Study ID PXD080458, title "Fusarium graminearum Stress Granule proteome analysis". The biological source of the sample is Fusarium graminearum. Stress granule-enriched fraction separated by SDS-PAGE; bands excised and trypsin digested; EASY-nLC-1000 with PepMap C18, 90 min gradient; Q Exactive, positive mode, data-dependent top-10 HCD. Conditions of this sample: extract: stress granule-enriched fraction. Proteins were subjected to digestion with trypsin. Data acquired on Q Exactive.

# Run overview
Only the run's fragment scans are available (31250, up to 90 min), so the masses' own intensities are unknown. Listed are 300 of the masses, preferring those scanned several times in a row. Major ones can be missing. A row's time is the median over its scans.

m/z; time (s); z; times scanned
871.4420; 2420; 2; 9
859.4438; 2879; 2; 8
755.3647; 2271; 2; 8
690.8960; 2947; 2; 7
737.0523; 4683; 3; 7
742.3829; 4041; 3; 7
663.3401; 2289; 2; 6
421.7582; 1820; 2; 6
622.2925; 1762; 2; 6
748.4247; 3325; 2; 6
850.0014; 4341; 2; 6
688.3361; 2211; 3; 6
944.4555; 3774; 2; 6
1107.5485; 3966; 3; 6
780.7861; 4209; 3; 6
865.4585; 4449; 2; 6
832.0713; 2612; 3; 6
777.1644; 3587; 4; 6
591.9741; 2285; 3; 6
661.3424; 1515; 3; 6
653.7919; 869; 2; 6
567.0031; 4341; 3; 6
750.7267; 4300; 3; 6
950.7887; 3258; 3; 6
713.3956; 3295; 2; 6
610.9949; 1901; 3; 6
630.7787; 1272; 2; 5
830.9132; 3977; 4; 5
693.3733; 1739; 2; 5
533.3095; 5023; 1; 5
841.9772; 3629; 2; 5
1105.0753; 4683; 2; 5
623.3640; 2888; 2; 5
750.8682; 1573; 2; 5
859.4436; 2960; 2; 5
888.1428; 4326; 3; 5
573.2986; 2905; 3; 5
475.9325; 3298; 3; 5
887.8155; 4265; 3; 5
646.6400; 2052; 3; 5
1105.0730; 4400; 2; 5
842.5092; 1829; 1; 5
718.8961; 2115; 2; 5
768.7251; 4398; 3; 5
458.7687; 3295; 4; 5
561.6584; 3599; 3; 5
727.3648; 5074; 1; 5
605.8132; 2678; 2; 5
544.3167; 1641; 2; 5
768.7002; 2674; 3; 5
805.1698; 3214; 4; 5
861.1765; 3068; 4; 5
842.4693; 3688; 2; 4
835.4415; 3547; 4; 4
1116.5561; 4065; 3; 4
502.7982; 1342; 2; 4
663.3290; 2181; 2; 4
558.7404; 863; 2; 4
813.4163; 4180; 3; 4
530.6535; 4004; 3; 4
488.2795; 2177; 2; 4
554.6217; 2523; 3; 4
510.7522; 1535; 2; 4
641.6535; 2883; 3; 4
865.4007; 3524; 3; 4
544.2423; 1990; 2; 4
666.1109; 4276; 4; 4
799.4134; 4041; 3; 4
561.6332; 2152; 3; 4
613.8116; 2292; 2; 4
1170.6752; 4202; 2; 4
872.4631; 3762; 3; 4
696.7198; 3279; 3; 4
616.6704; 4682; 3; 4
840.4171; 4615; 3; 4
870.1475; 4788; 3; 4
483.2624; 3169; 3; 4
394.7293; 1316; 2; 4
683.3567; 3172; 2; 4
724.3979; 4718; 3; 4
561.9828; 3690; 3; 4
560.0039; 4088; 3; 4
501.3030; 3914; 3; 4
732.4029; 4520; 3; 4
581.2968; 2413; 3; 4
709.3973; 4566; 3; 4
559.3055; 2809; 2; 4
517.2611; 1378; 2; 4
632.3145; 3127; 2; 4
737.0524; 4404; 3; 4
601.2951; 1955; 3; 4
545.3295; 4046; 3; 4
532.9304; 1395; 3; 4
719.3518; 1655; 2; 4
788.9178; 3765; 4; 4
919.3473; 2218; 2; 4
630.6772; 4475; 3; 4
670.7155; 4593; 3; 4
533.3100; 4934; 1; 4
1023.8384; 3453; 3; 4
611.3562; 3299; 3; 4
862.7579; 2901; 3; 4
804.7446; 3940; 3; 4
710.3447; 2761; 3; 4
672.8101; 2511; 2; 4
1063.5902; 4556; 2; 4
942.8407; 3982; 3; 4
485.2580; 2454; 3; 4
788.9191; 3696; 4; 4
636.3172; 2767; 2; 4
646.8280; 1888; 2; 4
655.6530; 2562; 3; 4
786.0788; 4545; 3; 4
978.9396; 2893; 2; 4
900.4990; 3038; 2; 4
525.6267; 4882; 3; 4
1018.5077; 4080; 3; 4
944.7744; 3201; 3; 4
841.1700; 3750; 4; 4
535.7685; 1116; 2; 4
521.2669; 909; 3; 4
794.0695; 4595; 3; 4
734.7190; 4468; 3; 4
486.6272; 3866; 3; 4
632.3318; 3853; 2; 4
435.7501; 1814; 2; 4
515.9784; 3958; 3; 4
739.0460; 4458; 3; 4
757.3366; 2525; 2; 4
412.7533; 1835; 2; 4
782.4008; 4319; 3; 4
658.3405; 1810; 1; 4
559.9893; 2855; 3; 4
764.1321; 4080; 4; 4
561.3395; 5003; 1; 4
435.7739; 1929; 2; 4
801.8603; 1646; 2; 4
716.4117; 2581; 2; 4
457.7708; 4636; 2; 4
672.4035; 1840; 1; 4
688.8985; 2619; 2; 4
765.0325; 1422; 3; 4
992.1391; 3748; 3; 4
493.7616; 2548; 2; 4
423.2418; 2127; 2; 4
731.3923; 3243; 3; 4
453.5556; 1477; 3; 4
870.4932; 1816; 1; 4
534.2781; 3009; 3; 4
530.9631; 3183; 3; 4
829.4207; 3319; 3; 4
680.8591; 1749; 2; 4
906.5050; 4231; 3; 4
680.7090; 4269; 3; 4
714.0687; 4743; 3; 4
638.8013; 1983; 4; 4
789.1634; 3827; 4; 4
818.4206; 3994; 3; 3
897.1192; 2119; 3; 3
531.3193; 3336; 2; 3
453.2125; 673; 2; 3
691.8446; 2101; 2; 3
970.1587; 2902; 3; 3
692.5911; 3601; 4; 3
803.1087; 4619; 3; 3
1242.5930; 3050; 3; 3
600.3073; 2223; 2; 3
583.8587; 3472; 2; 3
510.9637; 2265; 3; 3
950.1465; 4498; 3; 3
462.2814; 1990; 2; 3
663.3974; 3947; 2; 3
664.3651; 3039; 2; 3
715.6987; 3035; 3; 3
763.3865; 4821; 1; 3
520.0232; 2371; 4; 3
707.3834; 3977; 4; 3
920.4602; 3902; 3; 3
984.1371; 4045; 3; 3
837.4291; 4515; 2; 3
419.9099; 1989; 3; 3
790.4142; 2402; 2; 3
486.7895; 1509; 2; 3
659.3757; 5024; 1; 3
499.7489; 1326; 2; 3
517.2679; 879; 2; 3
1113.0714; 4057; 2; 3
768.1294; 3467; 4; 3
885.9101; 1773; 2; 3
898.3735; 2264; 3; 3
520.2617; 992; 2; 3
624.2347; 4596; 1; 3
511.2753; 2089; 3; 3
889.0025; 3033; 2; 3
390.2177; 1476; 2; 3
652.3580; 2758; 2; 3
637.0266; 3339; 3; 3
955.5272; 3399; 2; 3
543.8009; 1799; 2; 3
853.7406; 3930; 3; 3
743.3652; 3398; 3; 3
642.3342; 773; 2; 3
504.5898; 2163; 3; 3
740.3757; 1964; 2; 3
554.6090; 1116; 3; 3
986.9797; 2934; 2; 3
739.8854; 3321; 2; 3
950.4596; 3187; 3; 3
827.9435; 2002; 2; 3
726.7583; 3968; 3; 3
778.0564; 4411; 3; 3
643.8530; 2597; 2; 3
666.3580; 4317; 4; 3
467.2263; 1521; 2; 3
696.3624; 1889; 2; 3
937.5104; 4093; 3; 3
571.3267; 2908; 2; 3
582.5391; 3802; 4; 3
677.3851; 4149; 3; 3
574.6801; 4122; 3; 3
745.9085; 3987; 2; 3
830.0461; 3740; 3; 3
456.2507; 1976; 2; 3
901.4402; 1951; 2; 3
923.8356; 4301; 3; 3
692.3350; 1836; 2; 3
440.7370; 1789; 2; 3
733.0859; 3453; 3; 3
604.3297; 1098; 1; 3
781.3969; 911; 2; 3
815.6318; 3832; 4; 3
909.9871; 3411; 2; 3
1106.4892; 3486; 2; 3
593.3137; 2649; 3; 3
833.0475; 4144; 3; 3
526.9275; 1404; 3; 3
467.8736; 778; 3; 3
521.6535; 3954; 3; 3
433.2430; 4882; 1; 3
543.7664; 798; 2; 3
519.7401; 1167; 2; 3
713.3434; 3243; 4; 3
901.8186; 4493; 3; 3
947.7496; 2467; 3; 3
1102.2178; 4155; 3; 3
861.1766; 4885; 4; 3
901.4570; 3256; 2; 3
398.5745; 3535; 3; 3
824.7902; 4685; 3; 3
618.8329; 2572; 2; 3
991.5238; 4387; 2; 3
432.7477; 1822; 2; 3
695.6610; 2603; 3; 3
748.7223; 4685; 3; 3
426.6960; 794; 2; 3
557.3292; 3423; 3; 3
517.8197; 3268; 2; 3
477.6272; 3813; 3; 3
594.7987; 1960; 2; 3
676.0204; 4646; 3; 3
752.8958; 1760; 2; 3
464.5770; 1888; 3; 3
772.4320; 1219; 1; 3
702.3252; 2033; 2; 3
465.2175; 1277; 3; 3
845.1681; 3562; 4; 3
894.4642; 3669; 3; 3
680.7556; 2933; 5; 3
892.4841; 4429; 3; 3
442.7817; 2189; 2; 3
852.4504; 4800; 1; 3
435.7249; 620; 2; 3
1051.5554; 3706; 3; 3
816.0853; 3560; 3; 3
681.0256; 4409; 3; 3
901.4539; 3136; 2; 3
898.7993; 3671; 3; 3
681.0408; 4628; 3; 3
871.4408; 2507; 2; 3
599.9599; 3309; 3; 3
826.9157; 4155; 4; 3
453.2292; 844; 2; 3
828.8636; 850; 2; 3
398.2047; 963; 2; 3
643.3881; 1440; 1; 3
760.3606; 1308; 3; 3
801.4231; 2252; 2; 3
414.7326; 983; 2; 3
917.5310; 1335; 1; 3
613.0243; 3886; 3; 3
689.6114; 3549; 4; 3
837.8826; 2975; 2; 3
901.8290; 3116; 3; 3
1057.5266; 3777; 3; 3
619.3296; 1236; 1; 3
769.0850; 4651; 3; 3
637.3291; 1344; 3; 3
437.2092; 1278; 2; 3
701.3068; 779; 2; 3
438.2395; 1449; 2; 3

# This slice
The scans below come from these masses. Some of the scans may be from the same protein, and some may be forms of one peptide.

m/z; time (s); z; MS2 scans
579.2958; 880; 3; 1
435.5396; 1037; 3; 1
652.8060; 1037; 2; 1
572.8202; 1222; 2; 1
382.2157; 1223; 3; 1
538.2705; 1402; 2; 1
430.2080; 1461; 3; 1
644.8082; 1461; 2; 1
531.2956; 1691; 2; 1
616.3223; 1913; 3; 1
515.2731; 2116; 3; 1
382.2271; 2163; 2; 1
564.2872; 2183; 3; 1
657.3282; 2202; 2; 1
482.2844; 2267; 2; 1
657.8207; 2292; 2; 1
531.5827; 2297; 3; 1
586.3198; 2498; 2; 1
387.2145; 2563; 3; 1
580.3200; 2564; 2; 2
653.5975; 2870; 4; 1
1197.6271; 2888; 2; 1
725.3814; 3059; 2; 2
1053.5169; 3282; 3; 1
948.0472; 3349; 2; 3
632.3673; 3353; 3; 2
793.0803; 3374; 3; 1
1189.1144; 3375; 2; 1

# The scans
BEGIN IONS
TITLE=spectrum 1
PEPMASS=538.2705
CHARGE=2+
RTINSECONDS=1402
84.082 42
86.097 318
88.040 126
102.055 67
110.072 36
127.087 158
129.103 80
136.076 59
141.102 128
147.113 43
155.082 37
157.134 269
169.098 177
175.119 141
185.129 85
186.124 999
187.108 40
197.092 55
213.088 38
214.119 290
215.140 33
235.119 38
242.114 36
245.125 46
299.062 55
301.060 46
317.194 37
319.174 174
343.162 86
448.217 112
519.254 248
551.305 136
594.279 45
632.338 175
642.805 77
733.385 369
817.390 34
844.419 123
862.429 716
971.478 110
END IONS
Rank 1: NVETLAEGSR, 0.99
Source protein: cellulase (FUG_LOCUS114639, A0A4E9D5F0, Gibberella zeae)
Identified fragments: 175.119 (y1) | 319.174 (y3) | 448.217 (y4) | 519.254 (y5) | 632.338 (y6) | 733.385 (y7) | 862.429 (y8) | 214.119 (b2) | 343.162 (b3) | 245.125 (y2-NH3) | 844.419 (y8-H2O) | 197.092 (b2-NH3) | 186.124 (a2) | 157.134 (int LA-CO) | 185.129 (int LA) | 215.140 (int TL) | 86.097 (immonium L/I) | 102.055 (immonium E)

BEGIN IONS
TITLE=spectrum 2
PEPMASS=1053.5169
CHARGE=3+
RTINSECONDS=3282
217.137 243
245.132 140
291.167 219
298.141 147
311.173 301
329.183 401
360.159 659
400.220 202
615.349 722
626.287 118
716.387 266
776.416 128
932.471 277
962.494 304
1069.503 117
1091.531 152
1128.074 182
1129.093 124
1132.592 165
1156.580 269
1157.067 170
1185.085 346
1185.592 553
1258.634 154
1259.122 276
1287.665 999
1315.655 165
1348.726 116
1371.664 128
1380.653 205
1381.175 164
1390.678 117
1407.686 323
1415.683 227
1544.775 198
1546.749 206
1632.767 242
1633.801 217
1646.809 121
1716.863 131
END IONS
Rank 1: NTIAENFGGPAEQLATHQFSLSETPNLSGK, 0.99
Source protein: Oxidoreductase bli-4, mitochondrial (FUG_LOCUS145042, A0A2H3GA49, Gibberella zeae)
Identified fragments: 291.167 (y3) | 615.349 (y6) | 716.387 (y7) | 932.471 (y9) | 1132.592 (y11) | 1544.775 (y14) | 1716.863 (y16) | 1128.074 (y21(2+)) | 1156.580 (y22(2+)) | 1185.085 (y23(2+)) | 1258.634 (y24(2+)) | 1315.655 (y25(2+)) | 1415.683 (y27(2+)) | 329.183 (b3) | 400.220 (b4) | 1390.678 (y13-NH3) | 1371.664 (y26-NH3(2+)) | 311.173 (b3-H2O) | 626.287 (b6-NH3) | 298.141 (int PAE) | 1185.592 (y23(2+) iso1)

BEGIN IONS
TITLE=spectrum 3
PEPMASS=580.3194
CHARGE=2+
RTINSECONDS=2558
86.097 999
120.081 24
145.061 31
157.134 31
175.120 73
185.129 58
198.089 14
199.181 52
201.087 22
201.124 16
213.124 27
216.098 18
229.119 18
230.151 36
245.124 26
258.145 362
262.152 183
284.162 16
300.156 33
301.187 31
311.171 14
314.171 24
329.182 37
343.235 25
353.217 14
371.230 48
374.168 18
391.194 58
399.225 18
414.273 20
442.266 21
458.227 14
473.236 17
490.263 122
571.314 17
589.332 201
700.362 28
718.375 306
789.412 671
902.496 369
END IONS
Rank 1: SGIIAEVVESR, 0.99
Source protein: Dehydrogenase FUB6 (FUG_LOCUS211466, A0A2H3GU77, Gibberella zeae)
Identified fragments: 175.120 (y1) | 262.152 (y2) | 391.194 (y3) | 490.263 (y4) | 589.332 (y5) | 718.375 (y6) | 789.412 (y7) | 902.496 (y8) | 145.061 (b2) | 258.145 (b3) | 371.230 (b4) | 442.266 (b5) | 571.314 (b6) | 245.124 (y2-NH3) | 374.168 (y3-NH3) | 473.236 (y4-NH3) | 700.362 (y6-H2O) | 353.217 (b4-H2O) | 230.151 (a3) | 343.235 (a4) | 414.273 (a5) | 157.134 (int IA-CO) | 185.129 (int IA) | 201.087 (int AE) | 201.124 (int EV-CO) | 229.119 (int EV) | 300.156 (int AEV) | 314.171 (int IAE) | 399.225 (int AEVV) | 86.097 (immonium L/I)

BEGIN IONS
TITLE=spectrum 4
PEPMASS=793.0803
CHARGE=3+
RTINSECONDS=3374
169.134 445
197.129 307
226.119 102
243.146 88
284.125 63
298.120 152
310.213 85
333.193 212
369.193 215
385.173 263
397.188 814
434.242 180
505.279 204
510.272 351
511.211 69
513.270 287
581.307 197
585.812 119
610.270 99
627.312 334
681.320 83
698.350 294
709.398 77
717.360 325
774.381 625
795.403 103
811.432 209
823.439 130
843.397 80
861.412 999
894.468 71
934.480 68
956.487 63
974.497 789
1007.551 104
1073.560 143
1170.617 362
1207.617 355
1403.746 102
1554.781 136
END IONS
Rank 1: [Gln->pyro-Glu]-QWVLANKPTGEPVLSGPDATWK, 0.99
Source protein: Dehydrogenase FUB6 (FUG_LOCUS211466, A0A2H3GU77, Gibberella zeae)
Identified fragments: 333.193 (y2) | 434.242 (y3) | 505.279 (y4) | 717.360 (y6) | 774.381 (y7) | 861.412 (y8) | 974.497 (y9) | 1073.560 (y10) | 1170.617 (y11) | 585.812 (y11(2+)) | 1554.781 (y15) | 934.480 (y18(2+)) | 298.120 (b2) | 397.188 (b3) | 510.272 (b4) | 581.307 (b5) | 823.439 (b7) | 1207.617 (b11) | 1403.746 (b13) | 843.397 (y8-H2O) | 956.487 (y9-H2O) | 369.193 (a3) | 169.134 (int PV-CO) | 197.129 (int PV) | 243.146 (int NK) | 284.125 (int GEP) | 310.213 (int PVL) | 385.173 (int PTGE)

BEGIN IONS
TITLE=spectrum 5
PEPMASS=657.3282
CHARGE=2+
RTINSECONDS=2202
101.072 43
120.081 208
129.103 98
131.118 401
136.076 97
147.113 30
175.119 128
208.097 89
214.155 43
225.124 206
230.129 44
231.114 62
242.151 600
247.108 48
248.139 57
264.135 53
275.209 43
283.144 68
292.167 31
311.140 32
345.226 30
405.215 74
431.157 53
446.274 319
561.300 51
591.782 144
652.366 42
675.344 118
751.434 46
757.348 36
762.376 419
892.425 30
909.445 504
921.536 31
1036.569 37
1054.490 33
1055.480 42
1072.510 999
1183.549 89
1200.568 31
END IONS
Rank 1: IQYFSNDTGLR, 0.99
Source protein: Dehydrogenase FUB6 (FUG_LOCUS211466, A0A2H3GU77, Gibberella zeae)
Identified fragments: 175.119 (y1) | 345.226 (y3) | 446.274 (y4) | 561.300 (y5) | 675.344 (y6) | 762.376 (y7) | 909.445 (y8) | 1072.510 (y9) | 1200.568 (y10) | 242.151 (b2) | 405.215 (b3) | 892.425 (y8-NH3) | 1054.490 (y9-H2O) | 1055.480 (y9-NH3) | 1183.549 (y10-NH3) | 591.782 (y10-H2O(2+)) | 225.124 (b2-NH3) | 214.155 (a2) | 283.144 (int YF-CO) | 311.140 (int YF) | 101.072 (immonium Q) | 120.081 (immonium F) | 136.076 (immonium Y)

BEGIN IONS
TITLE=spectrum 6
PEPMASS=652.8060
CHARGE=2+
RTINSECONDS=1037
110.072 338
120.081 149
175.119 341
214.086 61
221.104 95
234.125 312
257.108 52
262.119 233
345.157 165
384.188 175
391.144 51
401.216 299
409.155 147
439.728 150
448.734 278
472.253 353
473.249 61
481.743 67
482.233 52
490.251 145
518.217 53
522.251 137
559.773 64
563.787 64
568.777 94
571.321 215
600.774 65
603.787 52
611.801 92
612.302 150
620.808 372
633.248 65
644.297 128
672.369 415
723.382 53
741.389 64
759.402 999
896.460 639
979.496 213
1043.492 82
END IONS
Rank 1: NFM[Oxidation]HSTVAPER, 0.99
Source protein: Dehydrogenase FUB6 (FUG_LOCUS211466, A0A2H3GU77, Gibberella zeae)
Identified fragments: 175.119 (y1) | 401.216 (y3) | 472.253 (y4) | 571.321 (y5) | 672.369 (y6) | 759.402 (y7) | 896.460 (y8) | 448.734 (y8(2+)) | 1043.492 (y9) | 522.251 (y9(2+)) | 262.119 (b2) | 409.155 (b3) | 633.248 (b5) | 384.188 (y3-NH3) | 741.389 (y7-H2O) | 439.728 (y8-H2O(2+)) | 979.496 (y9-CH4SO) | 490.251 (y9-CH4SO(2+)) | 345.157 (b3-CH4SO) | 391.144 (b3-H2O) | 234.125 (a2) | 620.808 (prec-CH4SO(2+)) | 644.297 (prec-NH3(2+)) | 110.072 (immonium H) | 120.081 (immonium F)

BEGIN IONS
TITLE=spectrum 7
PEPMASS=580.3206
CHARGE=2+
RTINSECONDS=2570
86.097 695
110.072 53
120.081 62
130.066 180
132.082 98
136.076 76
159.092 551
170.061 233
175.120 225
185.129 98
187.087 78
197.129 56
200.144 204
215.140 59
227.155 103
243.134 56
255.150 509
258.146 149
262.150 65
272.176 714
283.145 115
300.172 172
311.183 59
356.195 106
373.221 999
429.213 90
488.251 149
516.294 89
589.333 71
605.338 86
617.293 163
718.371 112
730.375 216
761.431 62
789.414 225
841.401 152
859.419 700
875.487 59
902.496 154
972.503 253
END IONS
The same precursor as scan 3 and at about the same time. The peaks in common include that scan's b3, y1, y2, y5, y6, y7 and y8.
Rank 1: SGIIAEVVESR, 0.99
Source protein: Dehydrogenase FUB6 (FUG_LOCUS211466, A0A2H3GU77, Gibberella zeae)
Identified fragments: 175.120 (y1) | 262.150 (y2) | 589.333 (y5) | 718.371 (y6) | 789.414 (y7) | 902.496 (y8) | 258.146 (b3) | 86.097 (immonium L/I)
Probable co-eluting peptide: WLEIEDPTR, charge 2, m/z 579.79; its peaks: 300.172 (b2) | 373.221 (y3) | 429.213 (b3) | 488.251 (y4) | 617.293 (y5) | 730.375 (y6) | 859.419 (y7) | 972.503 (y8)

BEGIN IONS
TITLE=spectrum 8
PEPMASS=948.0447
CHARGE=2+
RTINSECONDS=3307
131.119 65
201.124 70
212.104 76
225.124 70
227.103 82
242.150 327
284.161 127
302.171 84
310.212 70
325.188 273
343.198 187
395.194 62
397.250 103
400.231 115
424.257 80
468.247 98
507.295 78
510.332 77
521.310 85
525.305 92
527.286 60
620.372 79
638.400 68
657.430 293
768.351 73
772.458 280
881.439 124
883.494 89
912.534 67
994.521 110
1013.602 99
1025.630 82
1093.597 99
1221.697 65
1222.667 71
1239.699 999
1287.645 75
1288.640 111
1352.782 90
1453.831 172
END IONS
Rank 1: LQTVTLPELQDGQILVK, 0.99
Source protein: Dehydrogenase FUB6 (FUG_LOCUS211466, A0A2H3GU77, Gibberella zeae)
Identified fragments: 657.430 (y6) | 772.458 (y7) | 1013.602 (y9) | 1239.699 (y11) | 1352.782 (y12) | 1453.831 (y13) | 242.150 (b2) | 343.198 (b3) | 883.494 (y8-NH3) | 1221.697 (y11-H2O) | 1222.667 (y11-NH3) | 225.124 (b2-NH3) | 325.188 (b3-H2O) | 424.257 (b4-H2O) | 525.305 (b5-H2O) | 201.124 (int TV) | 227.103 (int PE) | 284.161 (int TVT-H2O) | 302.171 (int TVT) | 468.247 (int PELQ)

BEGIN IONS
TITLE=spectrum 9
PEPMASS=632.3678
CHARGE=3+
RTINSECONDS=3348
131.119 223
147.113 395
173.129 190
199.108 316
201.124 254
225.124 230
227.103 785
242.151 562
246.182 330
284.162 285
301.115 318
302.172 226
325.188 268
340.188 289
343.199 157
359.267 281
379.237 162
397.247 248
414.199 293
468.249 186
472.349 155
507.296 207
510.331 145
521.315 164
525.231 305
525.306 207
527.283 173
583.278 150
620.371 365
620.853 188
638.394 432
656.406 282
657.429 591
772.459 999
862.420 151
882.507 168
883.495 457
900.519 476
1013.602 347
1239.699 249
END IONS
The same neutral mass as scan 8, at another charge. Shared peaks include scan 8's b2, b3, y6, y7, y9 and y11.
Rank 1: LQTVTLPELQDGQILVK, 0.99
Source protein: Dehydrogenase FUB6 (FUG_LOCUS211466, A0A2H3GU77, Gibberella zeae)
Identified fragments: 147.113 (y1) | 246.182 (y2) | 359.267 (y3) | 472.349 (y4) | 657.429 (y6) | 772.459 (y7) | 900.519 (y8) | 1013.602 (y9) | 1239.699 (y11) | 242.151 (b2) | 343.199 (b3) | 656.406 (b6) | 883.495 (y8-NH3) | 225.124 (b2-NH3) | 325.188 (b3-H2O) | 525.306 (b5-H2O) | 638.394 (b6-H2O) | 173.129 (int TV-CO) | 199.108 (int PE-CO) | 201.124 (int TV) | 227.103 (int PE) | 284.162 (int TVT-H2O) | 301.115 (int QDG) | 302.172 (int TVT) | 340.188 (int LPE) | 414.199 (int LQDG) | 468.249 (int PELQ) | 583.278 (int PELQD)

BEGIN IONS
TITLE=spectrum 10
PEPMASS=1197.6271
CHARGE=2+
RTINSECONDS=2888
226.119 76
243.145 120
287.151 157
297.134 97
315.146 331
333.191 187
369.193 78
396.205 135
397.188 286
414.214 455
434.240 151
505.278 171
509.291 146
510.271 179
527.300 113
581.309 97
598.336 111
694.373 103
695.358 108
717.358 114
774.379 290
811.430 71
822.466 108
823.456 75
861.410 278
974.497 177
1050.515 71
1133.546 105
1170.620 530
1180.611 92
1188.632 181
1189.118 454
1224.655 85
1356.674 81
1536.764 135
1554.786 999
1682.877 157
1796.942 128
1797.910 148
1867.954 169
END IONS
Against scan 4, this peptide measures about 17.02 Da heavier. Shared peaks include that scan's y3, y4, y6, y7, y8, y9, y11 and y15. Moved by the same mass: scan 4's b2 to 315.146, b3 to 414.214, b4 to 527.300, b5 to 598.336.
Rank 1: QWVLANKPTGEPVLSGPDATWK, 0.99
Source protein: Dehydrogenase FUB6 (FUG_LOCUS211466, A0A2H3GU77, Gibberella zeae)
Identified fragments: 333.191 (y2) | 434.240 (y3) | 505.278 (y4) | 717.358 (y6) | 774.379 (y7) | 861.410 (y8) | 974.497 (y9) | 1170.620 (y11) | 1356.674 (y13) | 1554.786 (y15) | 1682.877 (y16) | 1867.954 (y18) | 315.146 (b2) | 414.214 (b3) | 527.300 (b4) | 598.336 (b5) | 1536.764 (y15-H2O) | 297.134 (b2-H2O) | 396.205 (b3-H2O) | 397.188 (b3-NH3) | 509.291 (b4-H2O) | 510.271 (b4-NH3) | 581.309 (b5-NH3) | 694.373 (b6-H2O) | 695.358 (b6-NH3) | 822.466 (b7-H2O) | 287.151 (a2) | 1188.632 (prec-H2O(2+)) | 1189.118 (prec-NH3(2+)) | 243.145 (int NK)

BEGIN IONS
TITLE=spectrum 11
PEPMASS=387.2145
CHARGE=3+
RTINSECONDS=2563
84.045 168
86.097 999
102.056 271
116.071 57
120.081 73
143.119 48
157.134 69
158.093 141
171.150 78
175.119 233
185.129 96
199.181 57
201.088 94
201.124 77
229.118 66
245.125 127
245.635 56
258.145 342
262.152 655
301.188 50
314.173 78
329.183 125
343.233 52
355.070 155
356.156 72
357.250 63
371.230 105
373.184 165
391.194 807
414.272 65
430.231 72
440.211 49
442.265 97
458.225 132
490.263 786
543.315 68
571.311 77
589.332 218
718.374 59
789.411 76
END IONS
Same neutral mass as scan 3, in a different charge state and at about the same time. Shared peaks include that scan's b6, y1, y2, y3, y4, y5, y6 and y7.
Rank 1: SGIIAEVVESR, 0.99
Source protein: Dehydrogenase FUB6 (FUG_LOCUS211466, A0A2H3GU77, Gibberella zeae)
Identified fragments: 175.119 (y1) | 262.152 (y2) | 391.194 (y3) | 490.263 (y4) | 245.635 (y4(2+)) | 589.332 (y5) | 718.374 (y6) | 789.411 (y7) | 258.145 (b3) | 371.230 (b4) | 442.265 (b5) | 571.311 (b6) | 158.093 (y1-NH3) | 245.125 (y2-NH3) | 373.184 (y3-H2O) | 343.233 (a4) | 414.272 (a5) | 543.315 (a6) | 157.134 (int IA-CO) | 185.129 (int IA) | 201.088 (int AE) | 201.124 (int EV-CO) | 229.118 (int EV) | 314.173 (int IAE) | 84.045 (immonium E-H2O) | 86.097 (immonium L/I) | 102.056 (immonium E)

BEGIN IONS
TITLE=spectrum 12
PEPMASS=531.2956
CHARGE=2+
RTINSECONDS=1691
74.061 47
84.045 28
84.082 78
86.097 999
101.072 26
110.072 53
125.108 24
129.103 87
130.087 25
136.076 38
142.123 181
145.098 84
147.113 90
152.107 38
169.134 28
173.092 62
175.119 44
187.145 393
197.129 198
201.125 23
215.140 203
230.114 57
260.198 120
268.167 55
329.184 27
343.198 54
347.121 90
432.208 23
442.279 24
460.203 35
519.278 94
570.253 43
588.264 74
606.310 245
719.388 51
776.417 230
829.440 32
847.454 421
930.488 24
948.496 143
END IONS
Rank 1: ITAGLSGSDIK, 0.99
Source protein: AAA+ ATPase domain-containing protein (FUG_LOCUS511949, A0A2H3H8E6, Gibberella zeae)
Identified fragments: 147.113 (y1) | 260.198 (y2) | 519.278 (y5) | 606.310 (y6) | 719.388 (y7) | 776.417 (y8) | 847.454 (y9) | 948.496 (y10) | 215.140 (b2) | 343.198 (b4) | 129.103 (y1-H2O) | 130.087 (y1-NH3) | 829.440 (y9-H2O) | 930.488 (y10-H2O) | 197.129 (b2-H2O) | 268.167 (b3-H2O) | 187.145 (a2) | 145.098 (int TA-CO) | 173.092 (int TA) | 201.125 (int LS) | 230.114 (int TAG) | 329.184 (int AGLS) | 347.121 (int SGSD) | 74.061 (immonium T) | 84.082 (immonium K-NH3) | 86.097 (immonium L/I)

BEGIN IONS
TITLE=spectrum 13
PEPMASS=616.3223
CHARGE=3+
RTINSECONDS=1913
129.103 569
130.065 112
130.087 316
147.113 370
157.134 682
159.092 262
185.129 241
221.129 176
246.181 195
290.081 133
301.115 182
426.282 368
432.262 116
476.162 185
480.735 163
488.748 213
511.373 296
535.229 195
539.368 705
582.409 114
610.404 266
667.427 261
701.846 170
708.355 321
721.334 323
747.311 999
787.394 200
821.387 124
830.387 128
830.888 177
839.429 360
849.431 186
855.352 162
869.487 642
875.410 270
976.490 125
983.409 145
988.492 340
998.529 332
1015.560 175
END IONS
Rank 1: RVIGIAGSDEKC[Carbamidomethyl]EWVK, 0.99
Source protein: Dehydrogenase FUB6 (FUG_LOCUS211466, A0A2H3GU77, Gibberella zeae)
Identified fragments: 147.113 (y1) | 246.181 (y2) | 432.262 (y3) | 721.334 (y5) | 849.431 (y6) | 426.282 (b4) | 539.368 (b5) | 610.404 (b6) | 667.427 (b7) | 869.487 (b9) | 998.529 (b10) | 708.355 (b13(2+)) | 129.103 (y1-H2O) | 130.087 (y1-NH3) | 480.735 (y7-H2O(2+)) | 787.394 (y14-H2O(2+)) | 511.373 (a5) | 582.409 (a6) | 290.081 (int C[Carbamidomethyl]E) | 476.162 (int C[Carbamidomethyl]EW) | 159.092 (immonium W)
Probable co-eluting peptide: ALEEGDQILKPDEC[Carbamidomethyl]AR, charge 3, m/z 615.30; its peaks: 185.129 (b2) | 535.229 (y4) | 747.311 (y6) | 875.410 (y7) | 988.492 (y8)

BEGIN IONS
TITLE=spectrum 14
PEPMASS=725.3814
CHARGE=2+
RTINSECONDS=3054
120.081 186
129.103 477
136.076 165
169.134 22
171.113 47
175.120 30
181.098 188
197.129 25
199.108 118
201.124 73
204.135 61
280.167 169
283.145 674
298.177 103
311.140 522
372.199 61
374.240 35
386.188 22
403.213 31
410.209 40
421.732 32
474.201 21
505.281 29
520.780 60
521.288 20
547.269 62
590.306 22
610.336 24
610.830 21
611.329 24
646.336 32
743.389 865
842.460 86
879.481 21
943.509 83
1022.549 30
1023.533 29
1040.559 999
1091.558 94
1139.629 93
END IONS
Rank 1: FYVPTVPVGSPMR, 0.99
Source protein: Dehydrogenase FUB6 (FUG_LOCUS211466, A0A2H3GU77, Gibberella zeae)
Identified fragments: 175.120 (y1) | 403.213 (y3) | 547.269 (y5) | 646.336 (y6) | 743.389 (y7) | 372.199 (y7(2+)) | 842.460 (y8) | 421.732 (y8(2+)) | 943.509 (y9) | 1040.559 (y10) | 520.780 (y10(2+)) | 1139.629 (y11) | 311.140 (b2) | 410.209 (b3) | 386.188 (y3-NH3) | 1022.549 (y10-H2O) | 1023.533 (y10-NH3) | 283.145 (a2) | 169.134 (int VP-CO) | 171.113 (int PT-CO) | 181.098 (int PT-H2O) | 197.129 (int VP) | 199.108 (int PT) | 201.124 (int TV) | 280.167 (int VPT-H2O) | 298.177 (int VPT) | 120.081 (immonium F) | 136.076 (immonium Y)

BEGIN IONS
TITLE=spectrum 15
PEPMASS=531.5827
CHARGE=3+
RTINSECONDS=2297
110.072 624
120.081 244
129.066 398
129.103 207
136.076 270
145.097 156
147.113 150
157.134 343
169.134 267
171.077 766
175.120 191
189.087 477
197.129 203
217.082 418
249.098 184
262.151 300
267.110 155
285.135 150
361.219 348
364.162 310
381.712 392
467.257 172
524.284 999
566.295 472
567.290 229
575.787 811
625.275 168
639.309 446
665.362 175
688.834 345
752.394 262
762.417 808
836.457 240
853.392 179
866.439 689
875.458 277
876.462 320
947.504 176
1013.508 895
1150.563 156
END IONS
Rank 1: TDPEHFNLDYVSR, 0.99
Source protein: AAA+ ATPase domain-containing protein (FUG_LOCUS511949, A0A2H3H8E6, Gibberella zeae)
Identified fragments: 175.120 (y1) | 262.151 (y2) | 361.219 (y3) | 524.284 (y4) | 639.309 (y5) | 752.394 (y6) | 866.439 (y7) | 1013.508 (y8) | 1150.563 (y9) | 575.787 (y9(2+)) | 688.834 (y11(2+)) | 217.082 (b2) | 189.087 (a2) | 249.098 (int EH-H2O) | 267.110 (int EH) | 285.135 (int HF) | 364.162 (int PEH) | 625.275 (int PEHFN) | 110.072 (immonium H) | 120.081 (immonium F) | 136.076 (immonium Y)

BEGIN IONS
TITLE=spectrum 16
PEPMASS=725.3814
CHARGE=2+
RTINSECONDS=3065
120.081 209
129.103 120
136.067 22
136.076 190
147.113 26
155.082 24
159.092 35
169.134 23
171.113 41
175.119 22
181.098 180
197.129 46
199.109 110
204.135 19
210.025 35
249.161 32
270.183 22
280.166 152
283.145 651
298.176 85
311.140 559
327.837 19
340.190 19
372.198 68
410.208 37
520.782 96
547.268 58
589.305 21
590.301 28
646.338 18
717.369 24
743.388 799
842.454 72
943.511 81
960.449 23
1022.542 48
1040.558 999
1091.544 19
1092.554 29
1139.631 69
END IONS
Same precursor as scan 14 and at about the same time. Shared peaks include scan 14's y6, y7, y7(2+), y8, y9, y10, y10(2+) and y11.
Rank 1: FYVPTVPVGSPMR, 0.99
Source protein: Dehydrogenase FUB6 (FUG_LOCUS211466, A0A2H3GU77, Gibberella zeae)
Identified fragments: 175.119 (y1) | 547.268 (y5) | 646.338 (y6) | 743.388 (y7) | 372.198 (y7(2+)) | 842.454 (y8) | 943.511 (y9) | 1040.558 (y10) | 520.782 (y10(2+)) | 1139.631 (y11) | 311.140 (b2) | 410.208 (b3) | 1022.542 (y10-H2O) | 590.301 (b5-H2O) | 283.145 (a2) | 169.134 (int VP-CO) | 171.113 (int PT-CO) | 181.098 (int PT-H2O) | 197.129 (int VP) | 199.109 (int PT) | 280.166 (int VPT-H2O) | 298.176 (int VPT) | 120.081 (immonium F) | 136.076 (immonium Y)

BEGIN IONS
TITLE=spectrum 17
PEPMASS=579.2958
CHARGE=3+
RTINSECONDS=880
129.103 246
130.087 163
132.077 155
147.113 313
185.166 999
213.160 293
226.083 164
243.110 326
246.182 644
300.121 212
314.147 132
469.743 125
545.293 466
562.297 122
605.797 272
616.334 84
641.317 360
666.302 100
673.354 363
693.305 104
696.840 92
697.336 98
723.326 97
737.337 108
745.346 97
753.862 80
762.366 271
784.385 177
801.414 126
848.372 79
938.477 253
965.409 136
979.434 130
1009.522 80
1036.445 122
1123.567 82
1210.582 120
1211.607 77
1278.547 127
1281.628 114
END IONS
Rank 1: IVNQASNAHQGAPSDVK, 0.99
Source protein: Oxidoreductase bli-4, mitochondrial (FUG_LOCUS145042, A0A2H3GA49, Gibberella zeae)
Identified fragments: 147.113 (y1) | 246.182 (y2) | 545.293 (y5) | 616.334 (y6) | 673.354 (y7) | 801.414 (y8) | 938.477 (y9) | 469.743 (y9(2+)) | 1009.522 (y10) | 1123.567 (y11) | 1210.582 (y12) | 605.797 (y12(2+)) | 1281.628 (y13) | 641.317 (y13(2+)) | 762.366 (y15(2+)) | 213.160 (b2) | 129.103 (y1-H2O) | 130.087 (y1-NH3) | 784.385 (y8-NH3) | 696.840 (y14-NH3(2+)) | 753.862 (y15-NH3(2+)) | 737.337 (b15-NH3(2+)) | 185.166 (a2) | 243.110 (int NQ) | 300.121 (int PSD) | 314.147 (int NQA) | 697.336 (y14-NH3(2+) iso1)

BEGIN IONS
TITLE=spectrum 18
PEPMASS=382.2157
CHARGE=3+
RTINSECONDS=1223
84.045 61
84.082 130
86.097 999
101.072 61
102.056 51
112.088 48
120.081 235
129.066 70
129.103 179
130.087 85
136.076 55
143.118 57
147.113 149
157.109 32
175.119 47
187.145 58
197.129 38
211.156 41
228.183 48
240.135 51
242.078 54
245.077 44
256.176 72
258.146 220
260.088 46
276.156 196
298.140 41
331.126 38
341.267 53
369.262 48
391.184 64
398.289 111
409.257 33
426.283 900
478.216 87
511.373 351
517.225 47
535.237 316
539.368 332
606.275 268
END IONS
Against scan 13, this peptide measures about 702.32 Da lighter. The peaks in common include that scan's b4, b5 and y1.
Rank 1: RVIGIAGSDEK, 0.99
Source protein: Dehydrogenase FUB6 (FUG_LOCUS211466, A0A2H3GU77, Gibberella zeae)
Identified fragments: 147.113 (y1) | 276.156 (y2) | 391.184 (y3) | 478.216 (y4) | 535.237 (y5) | 606.275 (y6) | 256.176 (b2) | 369.262 (b3) | 426.283 (b4) | 539.368 (b5) | 129.103 (y1-H2O) | 130.087 (y1-NH3) | 258.146 (y2-H2O) | 517.225 (y5-H2O) | 409.257 (b4-NH3) | 228.183 (a2) | 341.267 (a3) | 398.289 (a4) | 511.373 (a5) | 101.072 (int AG-CO) | 129.066 (int AG) | 242.078 (int GSD-H2O) | 245.077 (int DE) | 260.088 (int GSD) | 331.126 (int AGSD) | 84.045 (immonium E-H2O) | 84.082 (immonium K-NH3) | 86.097 (immonium L/I) | 102.056 (immonium E) | 112.088 (immonium R-NH3)

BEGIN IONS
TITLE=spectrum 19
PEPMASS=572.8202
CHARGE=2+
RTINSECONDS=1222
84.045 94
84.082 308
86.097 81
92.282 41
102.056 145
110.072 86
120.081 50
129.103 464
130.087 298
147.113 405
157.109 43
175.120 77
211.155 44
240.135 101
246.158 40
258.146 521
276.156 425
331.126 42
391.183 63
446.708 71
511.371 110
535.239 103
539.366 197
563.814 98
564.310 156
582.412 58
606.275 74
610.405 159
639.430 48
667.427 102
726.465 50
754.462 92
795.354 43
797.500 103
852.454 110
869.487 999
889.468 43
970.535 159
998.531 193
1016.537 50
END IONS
The same neutral mass as scan 18, in a different charge state and at about the same time. The peaks in common include scan 18's b5, y1, y2, y3, y5 and y6.
Rank 1: RVIGIAGSDEK, 0.99
Source protein: Dehydrogenase FUB6 (FUG_LOCUS211466, A0A2H3GU77, Gibberella zeae)
Identified fragments: 147.113 (y1) | 276.156 (y2) | 391.183 (y3) | 535.239 (y5) | 606.275 (y6) | 889.468 (y9) | 539.366 (b5) | 610.405 (b6) | 667.427 (b7) | 754.462 (b8) | 869.487 (b9) | 998.531 (b10) | 129.103 (y1-H2O) | 130.087 (y1-NH3) | 258.146 (y2-H2O) | 852.454 (b9-NH3) | 511.371 (a5) | 582.412 (a6) | 639.430 (a7) | 726.465 (a8) | 970.535 (a10) | 563.814 (prec-H2O(2+)) | 564.310 (prec-NH3(2+)) | 331.126 (int AGSD) | 84.045 (immonium E-H2O) | 84.082 (immonium K-NH3) | 86.097 (immonium L/I) | 102.056 (immonium E)

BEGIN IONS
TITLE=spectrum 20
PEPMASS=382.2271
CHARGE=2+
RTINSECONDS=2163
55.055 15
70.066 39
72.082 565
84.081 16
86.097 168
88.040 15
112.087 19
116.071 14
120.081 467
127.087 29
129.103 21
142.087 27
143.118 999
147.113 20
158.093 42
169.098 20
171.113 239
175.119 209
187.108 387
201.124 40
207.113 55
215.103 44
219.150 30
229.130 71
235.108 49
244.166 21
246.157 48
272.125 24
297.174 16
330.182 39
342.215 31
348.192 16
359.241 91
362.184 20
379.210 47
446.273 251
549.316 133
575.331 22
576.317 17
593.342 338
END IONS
Rank 1: AVFSLAR, 0.90
Source protein: AAA+ ATPase domain-containing protein (FUG_LOCUS511949, A0A2H3H8E6, Gibberella zeae)
Identified fragments: 175.119 (y1) | 246.157 (y2) | 359.241 (y3) | 446.273 (y4) | 593.342 (y5) | 297.174 (y5(2+)) | 171.113 (b2) | 158.093 (y1-NH3) | 229.130 (y2-NH3) | 342.215 (y3-NH3) | 575.331 (y5-H2O) | 576.317 (y5-NH3) | 143.118 (a2) | 201.124 (int SL) | 207.113 (int FS-CO) | 235.108 (int FS) | 330.182 (int FSL-H2O) | 348.192 (int FSL) | 72.082 (immonium V) | 86.097 (immonium L/I) | 112.087 (immonium R-NH3) | 120.081 (immonium F)

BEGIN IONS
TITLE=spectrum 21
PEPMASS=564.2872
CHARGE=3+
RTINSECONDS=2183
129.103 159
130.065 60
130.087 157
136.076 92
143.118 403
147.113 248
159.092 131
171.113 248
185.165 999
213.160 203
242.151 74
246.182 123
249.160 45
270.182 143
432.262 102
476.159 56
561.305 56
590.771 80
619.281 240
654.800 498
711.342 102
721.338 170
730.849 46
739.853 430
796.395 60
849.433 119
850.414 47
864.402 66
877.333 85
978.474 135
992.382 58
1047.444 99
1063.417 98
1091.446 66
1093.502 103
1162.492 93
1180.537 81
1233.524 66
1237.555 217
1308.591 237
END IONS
Compared with scan 13, the neutral mass is about 156.11 Da lighter. Recurring here: scan 13's y1, y2, y3, y5 and y6. Moved by the same mass: scan 13's b4 to 270.182 (b3 here).
Rank 1: VIGIAGSDEKC[Carbamidomethyl]EWVK, 0.99
Source protein: Dehydrogenase FUB6 (FUG_LOCUS211466, A0A2H3GU77, Gibberella zeae)
Identified fragments: 147.113 (y1) | 246.182 (y2) | 432.262 (y3) | 561.305 (y4) | 721.338 (y5) | 849.433 (y6) | 978.474 (y7) | 1093.502 (y8) | 1180.537 (y9) | 590.771 (y9(2+)) | 1237.555 (y10) | 619.281 (y10(2+)) | 1308.591 (y11) | 654.800 (y11(2+)) | 711.342 (y12(2+)) | 739.853 (y13(2+)) | 796.395 (y14(2+)) | 213.160 (b2) | 270.182 (b3) | 129.103 (y1-H2O) | 130.087 (y1-NH3) | 730.849 (y13-H2O(2+)) | 185.165 (a2) | 143.118 (int IG-CO) | 171.113 (int IG) | 242.151 (int GIA) | 476.159 (int C[Carbamidomethyl]EW) | 159.092 (immonium W)

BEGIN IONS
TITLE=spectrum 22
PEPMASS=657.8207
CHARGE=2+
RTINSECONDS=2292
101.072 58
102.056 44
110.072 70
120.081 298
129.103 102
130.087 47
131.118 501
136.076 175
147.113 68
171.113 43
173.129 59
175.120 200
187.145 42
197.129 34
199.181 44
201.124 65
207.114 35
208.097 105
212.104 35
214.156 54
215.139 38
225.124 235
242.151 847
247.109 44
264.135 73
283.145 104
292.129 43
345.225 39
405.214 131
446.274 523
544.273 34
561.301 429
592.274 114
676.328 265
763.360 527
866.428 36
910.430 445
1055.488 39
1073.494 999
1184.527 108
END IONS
Relative to scan 5, this peptide measures about 0.98 Da heavier. The peaks in common include that scan's b2, b3, y1, y3, y4 and y5. Moved by the same mass: scan 5's y6 to 676.328, y7 to 763.360, y8 to 910.430, y9 to 1073.494.
Rank 1: IQYFSN[Deamidated]DTGLR, 0.99
Source protein: Dehydrogenase FUB6 (FUG_LOCUS211466, A0A2H3GU77, Gibberella zeae)
Identified fragments: 175.120 (y1) | 345.225 (y3) | 446.274 (y4) | 561.301 (y5) | 676.328 (y6) | 763.360 (y7) | 910.430 (y8) | 1073.494 (y9) | 242.151 (b2) | 405.214 (b3) | 544.273 (y5-NH3) | 1055.488 (y9-H2O) | 1184.527 (y10-NH3) | 592.274 (y10-H2O(2+)) | 225.124 (b2-NH3) | 214.156 (a2) | 171.113 (int GL) | 264.135 (int QY-CO) | 292.129 (int QY) | 101.072 (immonium Q) | 120.081 (immonium F) | 136.076 (immonium Y)

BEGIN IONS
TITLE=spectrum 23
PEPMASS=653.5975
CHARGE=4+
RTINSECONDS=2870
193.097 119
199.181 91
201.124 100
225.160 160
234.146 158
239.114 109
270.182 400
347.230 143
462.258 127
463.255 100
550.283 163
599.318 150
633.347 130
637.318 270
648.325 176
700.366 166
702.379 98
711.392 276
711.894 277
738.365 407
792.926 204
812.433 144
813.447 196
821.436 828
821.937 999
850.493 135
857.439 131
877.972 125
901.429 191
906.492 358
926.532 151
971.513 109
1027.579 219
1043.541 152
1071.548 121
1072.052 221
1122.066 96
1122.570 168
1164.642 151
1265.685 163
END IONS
Rank 1: VAVVTGGSEGIGYGVTHTLLTHDISK, 0.99
Source protein: Oxidoreductase bli-4, mitochondrial (FUG_LOCUS145042, A0A2H3GA49, Gibberella zeae)
Identified fragments: 234.146 (y2) | 347.230 (y3) | 462.258 (y4) | 599.318 (y5) | 700.366 (y6) | 813.447 (y7) | 926.532 (y8) | 1027.579 (y9) | 1164.642 (y10) | 1265.685 (y11) | 633.347 (y11(2+)) | 711.392 (y13(2+)) | 792.926 (y14(2+)) | 821.436 (y15(2+)) | 877.972 (y16(2+)) | 906.492 (y17(2+)) | 1071.548 (y21(2+)) | 1122.066 (y22(2+)) | 270.182 (b3) | 857.439 (b10) | 812.433 (y15-H2O(2+)) | 201.124 (int VT) | 239.114 (int TH) | 711.894 (y13(2+) iso1) | 821.937 (y15(2+) iso1) | 1072.052 (y21(2+) iso1) | 1122.570 (y22(2+) iso1)

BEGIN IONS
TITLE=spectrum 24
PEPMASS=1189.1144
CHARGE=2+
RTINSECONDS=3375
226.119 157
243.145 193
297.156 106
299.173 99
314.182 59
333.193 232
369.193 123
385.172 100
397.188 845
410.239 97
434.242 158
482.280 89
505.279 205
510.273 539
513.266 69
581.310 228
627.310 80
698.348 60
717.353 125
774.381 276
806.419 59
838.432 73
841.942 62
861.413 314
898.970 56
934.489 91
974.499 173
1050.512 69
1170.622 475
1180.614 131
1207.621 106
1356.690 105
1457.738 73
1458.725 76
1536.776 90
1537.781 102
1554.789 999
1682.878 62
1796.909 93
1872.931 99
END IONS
Same neutral mass as scan 4, in a different charge state and at about the same time. The peaks in common include scan 4's y4, y6, y7, y8, y9, y11, y15 and y18(2+).
Rank 1: [Gln->pyro-Glu]-QWVLANKPTGEPVLSGPDATWK, 0.99
Source protein: Dehydrogenase FUB6 (FUG_LOCUS211466, A0A2H3GU77, Gibberella zeae)
Identified fragments: 333.193 (y2) | 434.242 (y3) | 505.279 (y4) | 717.353 (y6) | 774.381 (y7) | 861.413 (y8) | 974.499 (y9) | 1170.622 (y11) | 1356.690 (y13) | 1457.738 (y14) | 1554.789 (y15) | 1682.878 (y16) | 841.942 (y16(2+)) | 1796.909 (y17) | 898.970 (y17(2+)) | 934.489 (y18(2+)) | 397.188 (b3) | 510.273 (b4) | 581.310 (b5) | 1207.621 (b11) | 1536.776 (y15-H2O) | 806.419 (b7-NH3) | 369.193 (a3) | 482.280 (a4) | 1180.614 (prec-NH3(2+)) | 243.145 (int NK) | 299.173 (int LAN) | 314.182 (int ANK) | 385.172 (int PTGE) | 1537.781 (y15-H2O iso1)

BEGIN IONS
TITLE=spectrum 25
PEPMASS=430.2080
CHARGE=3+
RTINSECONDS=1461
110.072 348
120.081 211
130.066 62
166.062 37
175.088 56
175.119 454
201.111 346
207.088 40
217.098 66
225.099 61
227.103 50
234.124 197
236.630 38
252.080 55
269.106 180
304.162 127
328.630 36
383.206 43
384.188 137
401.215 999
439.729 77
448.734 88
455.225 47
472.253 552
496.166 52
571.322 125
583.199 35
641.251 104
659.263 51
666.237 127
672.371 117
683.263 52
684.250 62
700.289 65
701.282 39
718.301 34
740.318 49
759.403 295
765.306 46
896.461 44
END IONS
Against scan 6, this peptide measures about 16.00 Da lighter. Recurring here: that scan's y1, y3, y4, y5, y6, y7, y8 and y8(2+).
Rank 1: NFMHSTVAPER, 0.99
Source protein: Dehydrogenase FUB6 (FUG_LOCUS211466, A0A2H3GU77, Gibberella zeae)
Identified fragments: 175.119 (y1) | 304.162 (y2) | 401.215 (y3) | 201.111 (y3(2+)) | 472.253 (y4) | 236.630 (y4(2+)) | 571.322 (y5) | 672.371 (y6) | 759.403 (y7) | 896.461 (y8) | 448.734 (y8(2+)) | 718.301 (b6) | 383.206 (y3-H2O) | 384.188 (y3-NH3) | 455.225 (y4-NH3) | 439.729 (y8-H2O(2+)) | 700.289 (b6-H2O) | 234.124 (a2) | 207.088 (int HS-H2O) | 225.099 (int HS) | 227.103 (int PE) | 269.106 (int MH) | 110.072 (immonium H) | 120.081 (immonium F)

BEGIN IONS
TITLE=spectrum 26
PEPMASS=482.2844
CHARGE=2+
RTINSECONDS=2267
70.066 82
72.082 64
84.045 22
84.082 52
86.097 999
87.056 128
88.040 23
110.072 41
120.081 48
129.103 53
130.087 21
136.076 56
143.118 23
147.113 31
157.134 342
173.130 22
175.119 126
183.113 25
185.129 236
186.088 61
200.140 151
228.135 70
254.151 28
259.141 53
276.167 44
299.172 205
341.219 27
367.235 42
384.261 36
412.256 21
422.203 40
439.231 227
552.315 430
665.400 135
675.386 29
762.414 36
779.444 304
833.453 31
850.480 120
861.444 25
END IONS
Rank 1: LANILYTR, 0.99
Source protein: Oxidoreductase bli-4, mitochondrial (FUG_LOCUS145042, A0A2H3GA49, Gibberella zeae)
Identified fragments: 175.119 (y1) | 276.167 (y2) | 439.231 (y3) | 552.315 (y4) | 665.400 (y5) | 779.444 (y6) | 850.480 (y7) | 185.129 (b2) | 299.172 (b3) | 412.256 (b4) | 259.141 (y2-NH3) | 422.203 (y3-NH3) | 762.414 (y6-NH3) | 833.453 (y7-NH3) | 157.134 (a2) | 384.261 (a4) | 186.088 (int AN) | 200.140 (int NI-CO) | 228.135 (int NI) | 341.219 (int NIL) | 86.097 (immonium L/I) | 87.056 (immonium N) | 136.076 (immonium Y)

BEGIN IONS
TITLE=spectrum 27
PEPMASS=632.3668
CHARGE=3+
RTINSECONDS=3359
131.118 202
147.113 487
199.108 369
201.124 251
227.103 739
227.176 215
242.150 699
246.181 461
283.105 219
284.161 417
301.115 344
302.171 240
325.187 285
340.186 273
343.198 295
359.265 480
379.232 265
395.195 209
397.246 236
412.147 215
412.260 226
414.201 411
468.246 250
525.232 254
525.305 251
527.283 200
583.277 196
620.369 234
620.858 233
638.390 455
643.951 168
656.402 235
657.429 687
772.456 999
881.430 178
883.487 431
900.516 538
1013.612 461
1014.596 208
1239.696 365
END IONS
The same precursor as scan 9 and at about the same time. Shared peaks include scan 9's b6, y1, y2, y3, y6, y7, y8 and y11.
Rank 1: LQTVTLPELQDGQILVK, 0.99
Source protein: Dehydrogenase FUB6 (FUG_LOCUS211466, A0A2H3GU77, Gibberella zeae)
Identified fragments: 147.113 (y1) | 246.181 (y2) | 359.265 (y3) | 657.429 (y6) | 772.456 (y7) | 900.516 (y8) | 1239.696 (y11) | 242.150 (b2) | 343.198 (b3) | 656.402 (b6) | 883.487 (y8-NH3) | 325.187 (b3-H2O) | 525.305 (b5-H2O) | 638.390 (b6-H2O) | 199.108 (int PE-CO) | 201.124 (int TV) | 227.103 (int PE) | 227.176 (int IL) | 284.161 (int TVT-H2O) | 301.115 (int QDG) | 302.171 (int TVT) | 340.186 (int LPE) | 414.201 (int LQDG) | 468.246 (int PELQ)

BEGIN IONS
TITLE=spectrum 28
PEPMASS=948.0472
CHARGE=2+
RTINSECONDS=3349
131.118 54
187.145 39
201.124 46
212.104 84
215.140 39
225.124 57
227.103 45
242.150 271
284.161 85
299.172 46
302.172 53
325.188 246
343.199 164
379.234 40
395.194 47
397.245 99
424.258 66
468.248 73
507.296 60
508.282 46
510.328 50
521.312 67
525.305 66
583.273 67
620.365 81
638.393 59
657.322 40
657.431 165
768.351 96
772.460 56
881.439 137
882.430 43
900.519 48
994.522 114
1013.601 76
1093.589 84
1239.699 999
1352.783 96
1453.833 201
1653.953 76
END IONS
The same neutral mass as scan 27, in a different charge state and at about the same time. The peaks in common include that scan's b2, b3, y6, y7, y8 and y11.
Rank 1: LQTVTLPELQDGQILVK, 0.99
Source protein: Dehydrogenase FUB6 (FUG_LOCUS211466, A0A2H3GU77, Gibberella zeae)
Identified fragments: 657.431 (y6) | 772.460 (y7) | 900.519 (y8) | 1013.601 (y9) | 1239.699 (y11) | 1352.783 (y12) | 1453.833 (y13) | 1653.953 (y15) | 242.150 (b2) | 343.199 (b3) | 225.124 (b2-NH3) | 325.188 (b3-H2O) | 424.258 (b4-H2O) | 525.305 (b5-H2O) | 638.393 (b6-H2O) | 187.145 (int TL-CO) | 201.124 (int TV) | 215.140 (int TL) | 227.103 (int PE) | 284.161 (int TVT-H2O) | 299.172 (int GQI) | 302.172 (int TVT) | 468.248 (int PELQ) | 583.273 (int PELQD)

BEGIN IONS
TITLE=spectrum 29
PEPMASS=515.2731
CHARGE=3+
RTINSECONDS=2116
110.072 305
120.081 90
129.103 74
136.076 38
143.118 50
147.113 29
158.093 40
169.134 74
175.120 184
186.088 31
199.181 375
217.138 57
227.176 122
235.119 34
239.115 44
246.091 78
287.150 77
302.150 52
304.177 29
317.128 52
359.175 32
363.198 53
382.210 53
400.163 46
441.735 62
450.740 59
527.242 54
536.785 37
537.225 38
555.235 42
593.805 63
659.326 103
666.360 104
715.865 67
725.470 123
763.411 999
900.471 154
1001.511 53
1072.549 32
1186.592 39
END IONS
Rank 1: ILMNATHPGFVSTR, 0.99
Source protein: Oxidoreductase bli-4, mitochondrial (FUG_LOCUS145042, A0A2H3GA49, Gibberella zeae)
Identified fragments: 175.120 (y1) | 363.198 (y3) | 666.360 (y6) | 763.411 (y7) | 382.210 (y7(2+)) | 900.471 (y8) | 450.740 (y8(2+)) | 1001.511 (y9) | 1072.549 (y10) | 536.785 (y10(2+)) | 1186.592 (y11) | 593.805 (y11(2+)) | 659.326 (y12(2+)) | 715.865 (y13(2+)) | 227.176 (b2) | 158.093 (y1-NH3) | 441.735 (y8-H2O(2+)) | 199.181 (a2) | 186.088 (int NA) | 235.119 (int HP) | 239.115 (int TH) | 246.091 (int MN) | 302.150 (int PGF) | 317.128 (int MNA) | 359.175 (int LMN) | 110.072 (immonium H) | 120.081 (immonium F)

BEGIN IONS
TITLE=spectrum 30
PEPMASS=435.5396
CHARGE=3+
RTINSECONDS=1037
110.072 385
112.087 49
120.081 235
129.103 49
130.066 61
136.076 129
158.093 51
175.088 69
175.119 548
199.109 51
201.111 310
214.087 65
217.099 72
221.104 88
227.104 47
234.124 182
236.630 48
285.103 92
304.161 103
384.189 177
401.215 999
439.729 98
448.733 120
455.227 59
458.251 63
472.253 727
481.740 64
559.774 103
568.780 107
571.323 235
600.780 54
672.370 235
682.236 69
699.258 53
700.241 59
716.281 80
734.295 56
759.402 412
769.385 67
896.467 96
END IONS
The same neutral mass as scan 6, in a different charge state and at about the same time. Recurring here: scan 6's y1, y3, y4, y5, y6, y7, y8 and y8(2+).
Rank 1: NFM[Oxidation]HSTVAPER, 0.99
Source protein: Dehydrogenase FUB6 (FUG_LOCUS211466, A0A2H3GU77, Gibberella zeae)
Identified fragments: 175.119 (y1) | 304.161 (y2) | 401.215 (y3) | 201.111 (y3(2+)) | 472.253 (y4) | 236.630 (y4(2+)) | 571.323 (y5) | 672.370 (y6) | 759.402 (y7) | 896.467 (y8) | 448.733 (y8(2+)) | 734.295 (b6) | 158.093 (y1-NH3) | 384.189 (y3-NH3) | 455.227 (y4-NH3) | 439.729 (y8-H2O(2+)) | 716.281 (b6-H2O) | 234.124 (a2) | 199.109 (int PE-CO) | 227.104 (int PE) | 285.103 (int M[Oxidation]H) | 110.072 (immonium H) | 112.087 (immonium R-NH3) | 120.081 (immonium F)

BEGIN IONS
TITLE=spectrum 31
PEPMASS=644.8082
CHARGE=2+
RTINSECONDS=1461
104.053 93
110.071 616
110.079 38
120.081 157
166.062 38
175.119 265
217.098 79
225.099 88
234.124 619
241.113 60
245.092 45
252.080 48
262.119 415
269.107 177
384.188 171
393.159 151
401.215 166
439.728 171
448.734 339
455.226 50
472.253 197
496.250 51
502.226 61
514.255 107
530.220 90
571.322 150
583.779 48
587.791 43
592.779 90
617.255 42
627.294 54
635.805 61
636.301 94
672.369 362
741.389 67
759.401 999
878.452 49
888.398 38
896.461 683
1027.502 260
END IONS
The same neutral mass as scan 25, in a different charge state and at about the same time. Recurring here: that scan's y1, y3, y4, y5, y6, y7, y8 and y8(2+).
Rank 1: NFMHSTVAPER, 0.99
Source protein: Dehydrogenase FUB6 (FUG_LOCUS211466, A0A2H3GU77, Gibberella zeae)
Identified fragments: 175.119 (y1) | 401.215 (y3) | 472.253 (y4) | 571.322 (y5) | 672.369 (y6) | 759.401 (y7) | 896.461 (y8) | 448.734 (y8(2+)) | 1027.502 (y9) | 514.255 (y9(2+)) | 587.791 (y10(2+)) | 262.119 (b2) | 393.159 (b3) | 530.220 (b4) | 617.255 (b5) | 888.398 (b8) | 384.188 (y3-NH3) | 455.226 (y4-NH3) | 741.389 (y7-H2O) | 878.452 (y8-H2O) | 439.728 (y8-H2O(2+)) | 245.092 (b2-NH3) | 234.124 (a2) | 502.226 (a4) | 635.805 (prec-H2O(2+)) | 636.301 (prec-NH3(2+)) | 225.099 (int HS) | 241.113 (int MH-CO) | 269.107 (int MH) | 104.053 (immonium M) | 110.071 (immonium H) | 120.081 (immonium F)

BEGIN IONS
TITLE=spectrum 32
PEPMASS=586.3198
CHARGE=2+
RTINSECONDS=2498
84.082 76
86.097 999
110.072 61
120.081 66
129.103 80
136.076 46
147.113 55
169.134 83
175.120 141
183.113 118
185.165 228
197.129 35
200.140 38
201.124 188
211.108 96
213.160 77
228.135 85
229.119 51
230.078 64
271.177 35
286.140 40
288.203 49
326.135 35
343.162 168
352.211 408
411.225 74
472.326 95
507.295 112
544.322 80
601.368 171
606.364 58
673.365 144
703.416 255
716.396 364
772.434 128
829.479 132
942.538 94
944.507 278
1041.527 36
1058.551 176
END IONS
Rank 1: INDIDEAILR, 0.99
Source protein: AAA+ ATPase domain-containing protein (FUG_LOCUS511949, A0A2H3H8E6, Gibberella zeae)
Identified fragments: 175.120 (y1) | 288.203 (y2) | 472.326 (y4) | 601.368 (y5) | 716.396 (y6) | 829.479 (y7) | 944.507 (y8) | 1058.551 (y9) | 228.135 (b2) | 343.162 (b3) | 271.177 (y2-NH3) | 1041.527 (y9-NH3) | 211.108 (b2-NH3) | 326.135 (b3-NH3) | 200.140 (a2) | 201.124 (int DI-CO) | 229.119 (int DI) | 230.078 (int ND) | 86.097 (immonium L/I)

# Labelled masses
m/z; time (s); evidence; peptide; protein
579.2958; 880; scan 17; IVNQASNAHQGAPSDVK; Oxidoreductase bli-4, mitochondrial (A0A2H3GA49)
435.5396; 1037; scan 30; NFM[Oxidation]HSTVAPER; Dehydrogenase FUB6 (A0A2H3GU77)
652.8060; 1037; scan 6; NFM[Oxidation]HSTVAPER; Dehydrogenase FUB6 (A0A2H3GU77)
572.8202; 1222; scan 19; RVIGIAGSDEK; Dehydrogenase FUB6 (A0A2H3GU77)
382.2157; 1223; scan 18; RVIGIAGSDEK; Dehydrogenase FUB6 (A0A2H3GU77)
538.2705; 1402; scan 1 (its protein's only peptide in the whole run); NVETLAEGSR; cellulase (A0A4E9D5F0) (rests on one peptide)
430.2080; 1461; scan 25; NFMHSTVAPER; Dehydrogenase FUB6 (A0A2H3GU77)
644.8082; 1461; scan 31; NFMHSTVAPER; Dehydrogenase FUB6 (A0A2H3GU77)
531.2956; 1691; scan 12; ITAGLSGSDIK; AAA+ ATPase domain-containing protein (A0A2H3H8E6)
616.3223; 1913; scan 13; RVIGIAGSDEKC[Carbamidomethyl]EWVK; Dehydrogenase FUB6 (A0A2H3GU77)
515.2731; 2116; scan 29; ILMNATHPGFVSTR; Oxidoreductase bli-4, mitochondrial (A0A2H3GA49)
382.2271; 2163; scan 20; AVFSLAR; AAA+ ATPase domain-containing protein (A0A2H3H8E6)
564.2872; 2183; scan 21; VIGIAGSDEKC[Carbamidomethyl]EWVK; Dehydrogenase FUB6 (A0A2H3GU77)
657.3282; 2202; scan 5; IQYFSNDTGLR; Dehydrogenase FUB6 (A0A2H3GU77)
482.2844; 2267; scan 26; LANILYTR; Oxidoreductase bli-4, mitochondrial (A0A2H3GA49)
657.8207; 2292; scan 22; IQYFSN[Deamidated]DTGLR; Dehydrogenase FUB6 (A0A2H3GU77)
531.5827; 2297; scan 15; TDPEHFNLDYVSR; AAA+ ATPase domain-containing protein (A0A2H3H8E6)
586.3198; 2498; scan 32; INDIDEAILR; AAA+ ATPase domain-containing protein (A0A2H3H8E6)
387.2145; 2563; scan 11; SGIIAEVVESR; Dehydrogenase FUB6 (A0A2H3GU77)
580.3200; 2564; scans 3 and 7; SGIIAEVVESR; Dehydrogenase FUB6 (A0A2H3GU77)
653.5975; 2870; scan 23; VAVVTGGSEGIGYGVTHTLLTHDISK; Oxidoreductase bli-4, mitochondrial (A0A2H3GA49)
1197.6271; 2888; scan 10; QWVLANKPTGEPVLSGPDATWK; Dehydrogenase FUB6 (A0A2H3GU77)
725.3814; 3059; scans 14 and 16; FYVPTVPVGSPMR; Dehydrogenase FUB6 (A0A2H3GU77)
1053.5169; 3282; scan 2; NTIAENFGGPAEQLATHQFSLSETPNLSGK; Oxidoreductase bli-4, mitochondrial (A0A2H3GA49)
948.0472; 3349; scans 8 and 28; LQTVTLPELQDGQILVK; Dehydrogenase FUB6 (A0A2H3GU77)
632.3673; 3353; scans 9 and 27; LQTVTLPELQDGQILVK; Dehydrogenase FUB6 (A0A2H3GU77)
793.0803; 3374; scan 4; [Gln->pyro-Glu]-QWVLANKPTGEPVLSGPDATWK; Dehydrogenase FUB6 (A0A2H3GU77)
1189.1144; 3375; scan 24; [Gln->pyro-Glu]-QWVLANKPTGEPVLSGPDATWK; Dehydrogenase FUB6 (A0A2H3GU77)

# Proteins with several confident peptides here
- Scans 2, 17, 23, 26 and 29: 5 peptides of Oxidoreductase bli-4, mitochondrial (FUG_LOCUS145042, A0A2H3GA49, Gibberella zeae). These scans cover residues 10-65, 177-193, 215-222 and 236-249 of its 341 residues.
- Scans 3, 4, 5, 6, 7, 8, 9, 10, 11, 13, 14, 16, 18, 19, 21, 22, 24, 25, 27, 28, 30 and 31: 9 peptides of Dehydrogenase FUB6 (FUG_LOCUS211466, A0A2H3GU77, Gibberella zeae). These scans cover residues 9-93 and 189-204 of its 352 residues.
- Scans 12, 15, 20 and 32: 4 peptides of AAA+ ATPase domain-containing protein (FUG_LOCUS511949, A0A2H3H8E6, Gibberella zeae). These scans cover residues 211-217, 279-288 and 317-340 of its 409 residues.